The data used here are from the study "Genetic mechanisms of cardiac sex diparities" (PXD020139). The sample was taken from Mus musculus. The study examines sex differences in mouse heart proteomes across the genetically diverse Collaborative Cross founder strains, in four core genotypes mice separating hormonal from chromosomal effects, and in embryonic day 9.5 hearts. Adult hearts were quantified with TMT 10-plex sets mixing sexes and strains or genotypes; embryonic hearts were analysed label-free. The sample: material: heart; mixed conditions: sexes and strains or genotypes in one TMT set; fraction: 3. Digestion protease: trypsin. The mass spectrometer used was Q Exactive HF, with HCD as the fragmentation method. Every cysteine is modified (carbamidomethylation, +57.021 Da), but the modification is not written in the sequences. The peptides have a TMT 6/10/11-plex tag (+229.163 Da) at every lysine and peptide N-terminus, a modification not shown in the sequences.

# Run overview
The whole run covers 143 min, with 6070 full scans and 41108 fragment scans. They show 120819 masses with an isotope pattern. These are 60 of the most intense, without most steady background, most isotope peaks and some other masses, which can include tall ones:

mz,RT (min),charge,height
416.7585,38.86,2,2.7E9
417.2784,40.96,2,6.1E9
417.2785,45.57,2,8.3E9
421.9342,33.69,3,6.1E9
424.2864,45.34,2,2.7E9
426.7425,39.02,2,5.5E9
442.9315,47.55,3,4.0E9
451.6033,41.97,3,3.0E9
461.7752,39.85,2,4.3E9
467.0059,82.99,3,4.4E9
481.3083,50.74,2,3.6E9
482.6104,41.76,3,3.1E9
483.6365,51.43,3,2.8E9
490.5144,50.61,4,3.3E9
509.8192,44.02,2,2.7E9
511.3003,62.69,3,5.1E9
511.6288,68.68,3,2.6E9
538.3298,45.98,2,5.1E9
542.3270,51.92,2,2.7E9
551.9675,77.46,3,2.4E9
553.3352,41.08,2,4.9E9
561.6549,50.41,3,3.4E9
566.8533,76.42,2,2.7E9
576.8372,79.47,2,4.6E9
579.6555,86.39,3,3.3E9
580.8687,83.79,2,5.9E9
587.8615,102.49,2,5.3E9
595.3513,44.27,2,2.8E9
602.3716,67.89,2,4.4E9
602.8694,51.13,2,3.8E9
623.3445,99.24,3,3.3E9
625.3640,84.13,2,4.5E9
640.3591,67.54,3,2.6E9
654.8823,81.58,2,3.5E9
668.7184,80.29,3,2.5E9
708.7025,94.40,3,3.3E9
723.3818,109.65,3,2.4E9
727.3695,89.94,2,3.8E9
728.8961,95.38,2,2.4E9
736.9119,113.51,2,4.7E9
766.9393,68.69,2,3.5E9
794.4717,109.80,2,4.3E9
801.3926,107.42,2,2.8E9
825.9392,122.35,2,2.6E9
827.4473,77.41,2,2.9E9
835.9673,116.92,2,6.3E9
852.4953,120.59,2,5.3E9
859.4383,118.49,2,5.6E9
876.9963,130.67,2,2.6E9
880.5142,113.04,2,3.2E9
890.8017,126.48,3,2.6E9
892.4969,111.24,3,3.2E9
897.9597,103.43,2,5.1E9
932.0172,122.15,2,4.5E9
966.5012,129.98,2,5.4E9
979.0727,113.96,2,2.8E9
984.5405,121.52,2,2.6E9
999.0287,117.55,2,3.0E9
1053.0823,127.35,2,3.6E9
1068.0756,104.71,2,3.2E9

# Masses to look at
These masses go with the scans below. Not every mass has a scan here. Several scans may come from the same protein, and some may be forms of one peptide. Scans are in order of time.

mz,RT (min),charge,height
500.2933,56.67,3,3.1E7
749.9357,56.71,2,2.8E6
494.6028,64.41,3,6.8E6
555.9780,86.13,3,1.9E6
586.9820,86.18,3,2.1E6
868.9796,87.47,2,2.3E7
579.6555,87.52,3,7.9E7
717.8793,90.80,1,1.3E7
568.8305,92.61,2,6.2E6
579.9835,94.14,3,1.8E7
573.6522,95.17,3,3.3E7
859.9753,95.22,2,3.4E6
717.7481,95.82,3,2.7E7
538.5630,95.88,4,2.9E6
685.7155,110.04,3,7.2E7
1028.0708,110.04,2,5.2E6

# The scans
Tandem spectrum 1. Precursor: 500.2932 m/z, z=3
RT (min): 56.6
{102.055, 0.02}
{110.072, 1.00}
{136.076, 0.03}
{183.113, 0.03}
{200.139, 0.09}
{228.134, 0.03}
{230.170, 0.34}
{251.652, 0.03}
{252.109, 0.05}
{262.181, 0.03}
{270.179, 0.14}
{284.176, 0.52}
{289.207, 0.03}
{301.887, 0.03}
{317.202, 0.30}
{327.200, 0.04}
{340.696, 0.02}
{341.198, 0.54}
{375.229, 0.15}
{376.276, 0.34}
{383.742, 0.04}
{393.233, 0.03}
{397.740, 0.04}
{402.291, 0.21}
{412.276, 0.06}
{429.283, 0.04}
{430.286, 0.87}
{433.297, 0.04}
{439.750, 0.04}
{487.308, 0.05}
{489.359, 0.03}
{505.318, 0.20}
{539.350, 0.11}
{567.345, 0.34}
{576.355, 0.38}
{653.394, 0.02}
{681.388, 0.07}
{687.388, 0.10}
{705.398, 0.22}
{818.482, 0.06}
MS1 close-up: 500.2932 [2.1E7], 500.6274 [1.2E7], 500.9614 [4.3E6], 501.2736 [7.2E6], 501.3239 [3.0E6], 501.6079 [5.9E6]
Proposed peptide: SIHNLEAEK
P(correct): 99%
Source protein: Troponin T, cardiac muscle (Tnnt2, P50752)
Peak identities: imm(E) = 102.055, imm(H) = 110.072, int NL-CO = 200.139, int NL = 228.134, intact tag = 230.170, int HN = 252.109, b3^2 = 284.176, a1 = 289.207, b1 = 317.202, b4^2 = 341.198, y1 = 376.276, b5^2 = 397.740, a2 = 402.291, b2-H2O = 412.276, b2 = 430.286, y2-H2O = 487.308, y2 = 505.318, a3 = 539.350, b3 = 567.345, y3 = 576.355, a4 = 653.394, b4 = 681.388, y4-H2O = 687.388, y4 = 705.398, y5 = 818.482

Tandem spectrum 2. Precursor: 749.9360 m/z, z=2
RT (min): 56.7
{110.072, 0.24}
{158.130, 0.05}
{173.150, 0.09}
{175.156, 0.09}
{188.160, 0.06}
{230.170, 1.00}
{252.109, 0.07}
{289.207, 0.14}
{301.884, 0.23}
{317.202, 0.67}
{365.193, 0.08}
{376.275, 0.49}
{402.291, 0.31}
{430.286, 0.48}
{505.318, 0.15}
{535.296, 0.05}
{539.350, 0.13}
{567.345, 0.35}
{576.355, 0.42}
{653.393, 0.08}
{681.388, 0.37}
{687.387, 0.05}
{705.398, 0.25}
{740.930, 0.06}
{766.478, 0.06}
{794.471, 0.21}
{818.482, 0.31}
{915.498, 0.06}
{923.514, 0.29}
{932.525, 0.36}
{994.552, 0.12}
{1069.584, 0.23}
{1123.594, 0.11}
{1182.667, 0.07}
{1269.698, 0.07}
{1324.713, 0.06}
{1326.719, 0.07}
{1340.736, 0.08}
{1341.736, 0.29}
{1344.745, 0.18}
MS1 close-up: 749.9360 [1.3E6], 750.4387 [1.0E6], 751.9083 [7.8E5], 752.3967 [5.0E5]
The same neutral mass as scan 1, at another charge and at about the same time. The peaks in common include scan 1's b2, b3, b4, y1, y2, y3, y4 and y5.
Proposed peptide: SIHNLEAEK
P(correct): 99%
Source protein: Troponin T, cardiac muscle (Tnnt2, P50752)
Peak identities: imm(H) = 110.072, intact tag = 230.170, int HN = 252.109, a1 = 289.207, b1 = 317.202, int IHN = 365.193, y1 = 376.275, a2 = 402.291, b2 = 430.286, y2 = 505.318, y7^2 = 535.296, a3 = 539.350, b3 = 567.345, y3 = 576.355, a4 = 653.393, b4 = 681.388, y4-H2O = 687.387, y4 = 705.398, precursor-H2O^2 = 740.930, a5 = 766.478, b5 = 794.471, y5 = 818.482, y6-NH3 = 915.498, b6 = 923.514, y6 = 932.525, b7 = 994.552, y7 = 1069.584, b8 = 1123.594, y8 = 1182.667

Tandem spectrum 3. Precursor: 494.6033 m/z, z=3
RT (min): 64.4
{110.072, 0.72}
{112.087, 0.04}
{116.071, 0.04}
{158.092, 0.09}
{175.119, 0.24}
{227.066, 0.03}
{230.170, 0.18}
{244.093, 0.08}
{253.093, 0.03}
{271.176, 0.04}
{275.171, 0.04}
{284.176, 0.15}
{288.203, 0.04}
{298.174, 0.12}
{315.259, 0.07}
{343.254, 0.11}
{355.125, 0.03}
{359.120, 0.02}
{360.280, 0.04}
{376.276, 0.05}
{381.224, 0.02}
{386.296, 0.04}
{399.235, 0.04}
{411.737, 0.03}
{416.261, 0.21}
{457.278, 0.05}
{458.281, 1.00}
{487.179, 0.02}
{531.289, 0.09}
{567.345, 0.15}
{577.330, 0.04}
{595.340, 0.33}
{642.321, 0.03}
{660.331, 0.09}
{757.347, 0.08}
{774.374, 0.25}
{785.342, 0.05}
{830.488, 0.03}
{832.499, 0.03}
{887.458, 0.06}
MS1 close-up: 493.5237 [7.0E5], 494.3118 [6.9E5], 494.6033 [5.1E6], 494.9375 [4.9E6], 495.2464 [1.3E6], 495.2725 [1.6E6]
Proposed peptide: IDHLNEDQLR
P(correct): 99%
Source protein: Troponin T, cardiac muscle (Tnnt2, P50752)
Peak identities: imm(H) = 110.072, imm(R-NH3) = 112.087, y1-NH3 = 158.092, y1 = 175.119, intact tag = 230.170, int NE = 244.093, int DH = 253.093, y2-NH3 = 271.176, y2 = 288.203, b3^2 = 298.174, a1 = 315.259, b1 = 343.254, int NED = 359.120, y3-NH3 = 399.235, b5^2 = 411.737, y3 = 416.261, b2 = 458.281, int NEDQ = 487.179, y4 = 531.289, a3 = 567.345, b3-H2O = 577.330, b3 = 595.340, y5-H2O = 642.321, y5 = 660.331, y6-NH3 = 757.347, y6 = 774.374, y7 = 887.458

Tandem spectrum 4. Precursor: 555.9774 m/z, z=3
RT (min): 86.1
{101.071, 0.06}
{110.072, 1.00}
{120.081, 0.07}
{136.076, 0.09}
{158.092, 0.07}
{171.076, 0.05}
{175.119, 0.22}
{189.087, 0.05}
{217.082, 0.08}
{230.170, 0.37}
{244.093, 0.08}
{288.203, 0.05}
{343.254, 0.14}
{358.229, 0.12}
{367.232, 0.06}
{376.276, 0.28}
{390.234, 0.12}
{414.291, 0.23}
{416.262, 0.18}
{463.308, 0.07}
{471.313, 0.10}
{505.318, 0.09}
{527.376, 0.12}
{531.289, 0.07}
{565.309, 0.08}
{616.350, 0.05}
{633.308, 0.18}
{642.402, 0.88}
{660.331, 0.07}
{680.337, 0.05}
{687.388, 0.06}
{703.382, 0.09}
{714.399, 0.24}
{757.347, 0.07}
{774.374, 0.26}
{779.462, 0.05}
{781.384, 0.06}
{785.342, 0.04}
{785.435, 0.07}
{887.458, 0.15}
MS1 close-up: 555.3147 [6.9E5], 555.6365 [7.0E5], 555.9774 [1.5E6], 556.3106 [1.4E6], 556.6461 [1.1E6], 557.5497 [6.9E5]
Against scan 3, this peptide measures about 184.12 Da heavier. Shared peaks include scan 3's b1, y1, y2, y3, y4, y5, y6 and y7. Shifted by that mass, divided by the ion's charge: scan 3's b2 to 642.402 (b4 here), b3 to 779.462 (b5 here), b3^2 to 390.234 (b5^2 here).
Proposed peptide: LAIDHLNEDQLR
P(correct): 99%
Source protein: Troponin T, cardiac muscle (Tnnt2, P50752)
Peak identities: imm(Q) = 101.071, imm(H) = 110.072, y1-NH3 = 158.092, y1 = 175.119, intact tag = 230.170, int NE = 244.093, y2 = 288.203, b1 = 343.254, b5^2 = 390.234, b2 = 414.291, y3 = 416.262, b3 = 527.376, y4 = 531.289, b4 = 642.402, y5 = 660.331, y6-NH3 = 757.347, y6 = 774.374, b5 = 779.462, y7 = 887.458

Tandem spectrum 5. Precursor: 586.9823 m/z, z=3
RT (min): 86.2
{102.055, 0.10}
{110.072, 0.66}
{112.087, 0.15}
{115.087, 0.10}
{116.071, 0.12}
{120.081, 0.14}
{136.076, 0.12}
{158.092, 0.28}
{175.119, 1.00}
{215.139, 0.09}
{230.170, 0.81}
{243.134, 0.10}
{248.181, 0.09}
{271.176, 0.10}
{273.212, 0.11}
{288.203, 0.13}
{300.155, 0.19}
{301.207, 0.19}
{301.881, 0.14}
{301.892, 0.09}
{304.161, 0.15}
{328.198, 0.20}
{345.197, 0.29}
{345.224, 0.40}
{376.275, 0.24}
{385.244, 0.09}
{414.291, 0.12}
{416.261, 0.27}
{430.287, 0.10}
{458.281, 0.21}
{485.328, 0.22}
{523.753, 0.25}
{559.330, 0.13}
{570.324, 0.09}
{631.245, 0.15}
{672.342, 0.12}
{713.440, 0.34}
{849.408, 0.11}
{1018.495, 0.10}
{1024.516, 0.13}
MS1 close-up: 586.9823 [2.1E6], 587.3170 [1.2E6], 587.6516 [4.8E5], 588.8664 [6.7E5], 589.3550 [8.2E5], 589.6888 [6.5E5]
Compared with scan 4, the neutral mass is about 93.01 Da heavier. Shared peaks include that scan's y1, y2 and y3.
Proposed peptide: ALAIDHLNEDQLR + a sodium ion in place of a proton (+21.982 Da) (site open)
P(correct): 90%
Source protein: Troponin T, cardiac muscle (Tnnt2, P50752)
Peak identities: imm(E) = 102.055, imm(H) = 110.072, imm(R-NH3) = 112.087, y1-NH3 = 158.092, y1 = 175.119, intact tag = 230.170, y2-NH3 = 271.176, a1 = 273.212, y2 = 288.203, b1 = 301.207, b2 = 414.291, y3 = 416.261, b3 = 485.328, b10^2 = 672.342, y8 = 1024.516

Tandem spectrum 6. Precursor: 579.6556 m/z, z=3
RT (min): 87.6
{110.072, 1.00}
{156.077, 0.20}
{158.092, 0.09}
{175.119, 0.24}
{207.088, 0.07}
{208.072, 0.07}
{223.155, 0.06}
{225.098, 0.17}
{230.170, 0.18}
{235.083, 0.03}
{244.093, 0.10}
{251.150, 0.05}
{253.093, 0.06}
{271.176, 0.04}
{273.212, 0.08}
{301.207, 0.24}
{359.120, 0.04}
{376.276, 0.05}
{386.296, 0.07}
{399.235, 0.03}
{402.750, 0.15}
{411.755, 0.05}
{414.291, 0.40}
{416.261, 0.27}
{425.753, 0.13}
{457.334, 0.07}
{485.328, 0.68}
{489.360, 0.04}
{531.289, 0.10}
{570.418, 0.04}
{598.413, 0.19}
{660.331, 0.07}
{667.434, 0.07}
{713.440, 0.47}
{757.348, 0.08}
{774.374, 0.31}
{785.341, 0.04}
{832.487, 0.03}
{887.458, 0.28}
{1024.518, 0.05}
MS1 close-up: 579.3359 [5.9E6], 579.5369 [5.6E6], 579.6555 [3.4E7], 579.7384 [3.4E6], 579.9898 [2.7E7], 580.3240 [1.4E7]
Relative to scan 5, the neutral mass is about 21.98 Da lighter. Shared peaks include that scan's b1, b2, b3, y1, y3 and y8.
Proposed peptide: ALAIDHLNEDQLR
P(correct): 99%
Source protein: Troponin T, cardiac muscle (Tnnt2, P50752)
Peak identities: imm(H) = 110.072, y1-NH3 = 158.092, y1 = 175.119, int HL-CO = 223.155, int DH-CO = 225.098, intact tag = 230.170, int NE = 244.093, int HL = 251.150, int DH = 253.093, y2-NH3 = 271.176, a1 = 273.212, b1 = 301.207, int NED = 359.120, a2 = 386.296, y3-NH3 = 399.235, b2 = 414.291, y3 = 416.261, b6^2 = 425.753, a3 = 457.334, b3 = 485.328, y4 = 531.289, a4 = 570.418, b4 = 598.413, y5 = 660.331, b5 = 713.440, y6-NH3 = 757.348, y6 = 774.374, b6-H2O = 832.487, y7 = 887.458, y8 = 1024.518

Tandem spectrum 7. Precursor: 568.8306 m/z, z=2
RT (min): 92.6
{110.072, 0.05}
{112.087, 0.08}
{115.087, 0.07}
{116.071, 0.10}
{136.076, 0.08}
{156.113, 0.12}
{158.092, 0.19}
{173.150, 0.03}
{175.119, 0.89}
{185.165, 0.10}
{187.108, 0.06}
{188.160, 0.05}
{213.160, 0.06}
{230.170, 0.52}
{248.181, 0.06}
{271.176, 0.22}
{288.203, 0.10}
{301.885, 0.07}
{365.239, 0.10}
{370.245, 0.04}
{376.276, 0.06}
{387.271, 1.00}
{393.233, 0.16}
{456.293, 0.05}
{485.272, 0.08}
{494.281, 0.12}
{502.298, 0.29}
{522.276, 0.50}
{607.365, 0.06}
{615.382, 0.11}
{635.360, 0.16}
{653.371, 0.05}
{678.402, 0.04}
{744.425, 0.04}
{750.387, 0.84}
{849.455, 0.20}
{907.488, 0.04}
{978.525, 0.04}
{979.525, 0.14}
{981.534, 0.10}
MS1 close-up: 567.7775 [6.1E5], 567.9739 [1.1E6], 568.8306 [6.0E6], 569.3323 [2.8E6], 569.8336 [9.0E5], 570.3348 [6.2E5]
Proposed peptide: YEIN(deam)VLR
P(correct): 99%
Source protein: Troponin T, cardiac muscle (Tnnt2, P50752)
Peak identities: imm(R-NH3) = 112.087, imm(Y) = 136.076, y1-NH3 = 158.092, y1 = 175.119, int VL-CO = 185.165, int VL = 213.160, intact tag = 230.170, y2-NH3 = 271.176, y2 = 288.203, a1 = 365.239, y3-NH3 = 370.245, y3 = 387.271, b1 = 393.233, y4-NH3 = 485.272, a2 = 494.281, y4 = 502.298, b2 = 522.276, a3 = 607.365, y5 = 615.382, b3 = 635.360, y6 = 744.425, b4 = 750.387, b5 = 849.455

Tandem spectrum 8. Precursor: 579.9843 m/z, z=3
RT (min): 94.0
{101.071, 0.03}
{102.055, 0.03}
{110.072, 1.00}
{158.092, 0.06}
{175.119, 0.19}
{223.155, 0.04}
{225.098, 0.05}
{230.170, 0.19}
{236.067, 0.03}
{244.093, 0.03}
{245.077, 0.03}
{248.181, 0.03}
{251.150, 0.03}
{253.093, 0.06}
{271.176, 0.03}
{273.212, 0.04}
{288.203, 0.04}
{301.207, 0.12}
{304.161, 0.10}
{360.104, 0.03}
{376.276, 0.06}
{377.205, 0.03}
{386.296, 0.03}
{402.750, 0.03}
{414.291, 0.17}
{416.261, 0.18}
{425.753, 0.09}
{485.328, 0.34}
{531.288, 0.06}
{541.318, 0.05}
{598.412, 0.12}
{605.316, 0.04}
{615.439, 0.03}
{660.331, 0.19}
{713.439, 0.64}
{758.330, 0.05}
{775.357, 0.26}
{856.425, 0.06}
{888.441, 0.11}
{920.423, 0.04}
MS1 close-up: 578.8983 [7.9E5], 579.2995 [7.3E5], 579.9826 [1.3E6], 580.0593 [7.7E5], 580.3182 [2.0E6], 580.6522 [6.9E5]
Relative to scan 6, the neutral mass is about 0.99 Da heavier. The peaks in common include scan 6's b3, b4, b5, b6^2, y1, y3, y4 and y5. Moved by the same mass: scan 6's y6 to 775.357, y7 to 888.441.
Proposed peptide: ALAIDHLN(deam)EDQLR
P(correct): 99%
Source protein: Troponin T, cardiac muscle (Tnnt2, P50752)
Peak identities: imm(Q) = 101.071, imm(E) = 102.055, imm(H) = 110.072, y1-NH3 = 158.092, y1 = 175.119, int HL-CO = 223.155, int DH-CO = 225.098, intact tag = 230.170, int DQ = 244.093, int N(deam)E = 245.077, int HL = 251.150, int DH = 253.093, y2-NH3 = 271.176, a1 = 273.212, y2 = 288.203, b1 = 301.207, int N(deam)ED = 360.104, a2 = 386.296, b2 = 414.291, y3 = 416.261, b6^2 = 425.753, b3 = 485.328, y4 = 531.288, b4 = 598.412, y5 = 660.331, b5 = 713.439, y6-NH3 = 758.330, y6 = 775.357, y7 = 888.441

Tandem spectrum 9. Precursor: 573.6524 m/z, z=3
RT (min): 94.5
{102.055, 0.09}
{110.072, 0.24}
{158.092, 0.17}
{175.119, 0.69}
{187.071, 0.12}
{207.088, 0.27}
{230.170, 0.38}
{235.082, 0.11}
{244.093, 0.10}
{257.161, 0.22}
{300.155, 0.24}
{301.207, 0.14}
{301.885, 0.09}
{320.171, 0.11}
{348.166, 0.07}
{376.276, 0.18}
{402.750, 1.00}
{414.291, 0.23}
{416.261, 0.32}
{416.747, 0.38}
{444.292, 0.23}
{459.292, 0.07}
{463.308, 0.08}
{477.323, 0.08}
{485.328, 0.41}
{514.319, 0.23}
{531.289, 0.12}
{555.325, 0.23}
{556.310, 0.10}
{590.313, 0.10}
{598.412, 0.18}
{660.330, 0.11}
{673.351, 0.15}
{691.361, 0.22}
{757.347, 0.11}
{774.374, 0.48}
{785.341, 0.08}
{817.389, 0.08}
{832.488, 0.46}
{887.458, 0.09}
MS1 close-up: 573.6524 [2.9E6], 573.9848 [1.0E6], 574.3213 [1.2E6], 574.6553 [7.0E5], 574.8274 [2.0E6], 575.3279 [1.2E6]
Compared with scan 6, the neutral mass is about 18.01 Da lighter. The peaks in common include scan 6's b3, b4, y1, y3, y4, y5, y6 and y7. Moved by the same mass, divided by the ion's charge: that scan's b6^2 to 416.747.
Proposed peptide: ALAID(-h2o)HLNEDQLR
P(correct): 90%
Source protein: Troponin T, cardiac muscle (Tnnt2, P50752)
Peak identities: imm(E) = 102.055, imm(H) = 110.072, y1-NH3 = 158.092, y1 = 175.119, int D(-h2o)H-CO = 207.088, intact tag = 230.170, int D(-h2o)H = 235.082, int NE = 244.093, b1 = 301.207, int ID(-h2o)H = 348.166, b2 = 414.291, y3 = 416.261, b6^2 = 416.747, b3 = 485.328, y4 = 531.289, b4 = 598.412, y5 = 660.330, y6-NH3 = 757.347, y6 = 774.374, b6 = 832.488, y7 = 887.458

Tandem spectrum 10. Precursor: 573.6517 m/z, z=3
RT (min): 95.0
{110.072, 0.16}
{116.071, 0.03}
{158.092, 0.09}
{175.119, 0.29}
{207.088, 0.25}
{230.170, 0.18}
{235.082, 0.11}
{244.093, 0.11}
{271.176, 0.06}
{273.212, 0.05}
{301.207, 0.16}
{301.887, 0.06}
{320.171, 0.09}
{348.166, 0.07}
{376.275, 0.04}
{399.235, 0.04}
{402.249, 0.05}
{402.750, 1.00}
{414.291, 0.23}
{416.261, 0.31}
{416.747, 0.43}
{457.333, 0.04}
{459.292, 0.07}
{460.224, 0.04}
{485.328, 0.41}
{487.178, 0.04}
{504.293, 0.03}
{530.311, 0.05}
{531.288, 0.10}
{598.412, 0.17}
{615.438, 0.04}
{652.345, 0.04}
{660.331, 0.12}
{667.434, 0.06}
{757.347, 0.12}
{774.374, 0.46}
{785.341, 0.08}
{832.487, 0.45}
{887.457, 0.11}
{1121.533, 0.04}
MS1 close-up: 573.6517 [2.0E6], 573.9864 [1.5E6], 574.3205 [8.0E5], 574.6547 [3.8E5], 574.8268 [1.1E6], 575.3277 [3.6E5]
The same precursor as scan 9. The peaks in common include that scan's b6, b6^2, y1, y3, y4, y5, y6 and y7.
Proposed peptide: ALAID(-h2o)HLNEDQLR
P(correct): 90%
Source protein: Troponin T, cardiac muscle (Tnnt2, P50752)
Peak identities: imm(H) = 110.072, y1-NH3 = 158.092, y1 = 175.119, int D(-h2o)H-CO = 207.088, intact tag = 230.170, int D(-h2o)H = 235.082, int NE = 244.093, y2-NH3 = 271.176, a1 = 273.212, b1 = 301.207, int ID(-h2o)H = 348.166, y3-NH3 = 399.235, b2 = 414.291, y3 = 416.261, b6^2 = 416.747, a3 = 457.333, b3 = 485.328, int NEDQ = 487.178, b8^2 = 530.311, y4 = 531.288, b4 = 598.412, b10^2 = 652.345, y5 = 660.331, y6-NH3 = 757.347, y6 = 774.374, b6 = 832.487, y7 = 887.457, y9 = 1121.533

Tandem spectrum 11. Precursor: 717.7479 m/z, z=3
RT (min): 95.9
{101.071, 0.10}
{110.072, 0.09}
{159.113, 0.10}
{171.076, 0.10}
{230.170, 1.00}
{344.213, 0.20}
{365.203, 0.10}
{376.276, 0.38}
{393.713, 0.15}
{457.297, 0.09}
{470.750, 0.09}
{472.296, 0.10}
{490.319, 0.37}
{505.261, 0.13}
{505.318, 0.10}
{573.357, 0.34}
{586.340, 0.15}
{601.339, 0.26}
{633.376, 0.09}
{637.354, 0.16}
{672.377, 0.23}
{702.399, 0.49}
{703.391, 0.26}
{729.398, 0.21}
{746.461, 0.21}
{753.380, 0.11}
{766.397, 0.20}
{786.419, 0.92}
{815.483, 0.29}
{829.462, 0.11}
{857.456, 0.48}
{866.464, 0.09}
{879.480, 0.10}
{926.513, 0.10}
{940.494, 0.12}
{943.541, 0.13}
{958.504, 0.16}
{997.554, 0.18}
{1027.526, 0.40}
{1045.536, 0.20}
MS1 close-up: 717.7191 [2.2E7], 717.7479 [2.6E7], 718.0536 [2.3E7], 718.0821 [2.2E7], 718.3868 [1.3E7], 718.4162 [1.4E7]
Proposed peptide: NLEAEKFDLQEK
P(correct): 99%
Source protein: Troponin T, cardiac muscle (Tnnt2, P50752)
Peak identities: imm(Q) = 101.071, intact tag = 230.170, b1 = 344.213, y1 = 376.276, b2 = 457.297, y2 = 505.318, b3 = 586.340, y3 = 633.376, b8^2 = 703.391, y4 = 746.461, b5 = 786.419, b11-H2O^2 = 879.480

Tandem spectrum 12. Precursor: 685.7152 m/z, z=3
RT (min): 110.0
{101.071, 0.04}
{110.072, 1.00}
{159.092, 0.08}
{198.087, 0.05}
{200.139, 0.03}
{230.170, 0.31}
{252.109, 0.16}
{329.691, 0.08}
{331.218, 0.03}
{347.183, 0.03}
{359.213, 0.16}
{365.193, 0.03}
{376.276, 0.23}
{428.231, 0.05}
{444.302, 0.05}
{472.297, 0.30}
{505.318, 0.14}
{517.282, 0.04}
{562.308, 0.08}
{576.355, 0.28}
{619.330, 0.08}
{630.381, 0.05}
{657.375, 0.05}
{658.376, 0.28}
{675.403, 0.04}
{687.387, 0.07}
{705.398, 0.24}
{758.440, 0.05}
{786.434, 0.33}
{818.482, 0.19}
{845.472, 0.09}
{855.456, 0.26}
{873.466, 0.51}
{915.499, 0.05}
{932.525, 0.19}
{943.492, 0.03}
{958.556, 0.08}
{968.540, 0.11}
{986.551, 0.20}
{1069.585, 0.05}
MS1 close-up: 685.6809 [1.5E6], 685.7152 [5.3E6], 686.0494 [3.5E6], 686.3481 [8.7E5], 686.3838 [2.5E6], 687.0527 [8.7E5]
Compared with scan 1, the neutral mass is about 556.27 Da heavier. Recurring here: scan 1's y1, y2, y3, y4 and y5. Shifted by that mass, divided by the ion's charge: that scan's b1 to 873.466 (b5 here), b2 to 986.551 (b6 here), b3^2 to 562.308 (b7^2 here), b4^2 to 619.330 (b8^2 here).
Proposed peptide: ELWQSIHNLEAEK
P(correct): 99%
Source protein: Troponin T, cardiac muscle (Tnnt2, P50752)
Peak identities: imm(Q) = 101.071, imm(H) = 110.072, imm(W) = 159.092, intact tag = 230.170, int HN = 252.109, a1 = 331.218, b1 = 359.213, int IHN = 365.193, y1 = 376.276, int LWQ = 428.231, a2 = 444.302, b2 = 472.297, y2 = 505.318, b7^2 = 562.308, y3 = 576.355, b8^2 = 619.330, a3 = 630.381, b3 = 658.376, y4-H2O = 687.387, y4 = 705.398, a4 = 758.440, b4 = 786.434, y5 = 818.482, a5 = 845.472, b5-H2O = 855.456, b5 = 873.466, y6-NH3 = 915.499, y6 = 932.525, a6 = 958.556, b6-H2O = 968.540, b6 = 986.551, y7 = 1069.585

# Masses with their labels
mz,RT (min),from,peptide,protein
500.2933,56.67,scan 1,SIHNLEAEK,Tnnt2
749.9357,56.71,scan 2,SIHNLEAEK,Tnnt2
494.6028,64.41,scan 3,IDHLNEDQLR,Tnnt2
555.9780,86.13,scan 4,LAIDHLNEDQLR,Tnnt2
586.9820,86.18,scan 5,ALAIDHLNEDQLR with a sodium ion in place of a proton (+21.982 Da) (unlocalised),Tnnt2
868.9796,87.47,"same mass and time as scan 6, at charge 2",ALAIDHLNEDQLR,Tnnt2
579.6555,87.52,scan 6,ALAIDHLNEDQLR,Tnnt2
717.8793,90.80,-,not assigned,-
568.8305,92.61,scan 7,YEIN(deam)VLR,Tnnt2
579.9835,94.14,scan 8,ALAIDHLN(deam)EDQLR,Tnnt2
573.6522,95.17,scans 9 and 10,ALAID(-h2o)HLNEDQLR,Tnnt2
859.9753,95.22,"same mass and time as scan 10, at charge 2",ALAID(-h2o)HLNEDQLR,Tnnt2
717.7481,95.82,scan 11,NLEAEKFDLQEK,Tnnt2
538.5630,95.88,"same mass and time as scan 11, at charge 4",NLEAEKFDLQEK,Tnnt2
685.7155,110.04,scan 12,ELWQSIHNLEAEK,Tnnt2
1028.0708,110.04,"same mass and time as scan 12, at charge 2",ELWQSIHNLEAEK,Tnnt2

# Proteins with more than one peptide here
- Scans 1, 2, 3, 4, 5, 6, 7, 8, 9, 10, 11 and 12: 7 peptides of Troponin T, cardiac muscle (Tnnt2, P50752). These scans cover residues 231-243, 248-266 and 272-278 of its 301 residues.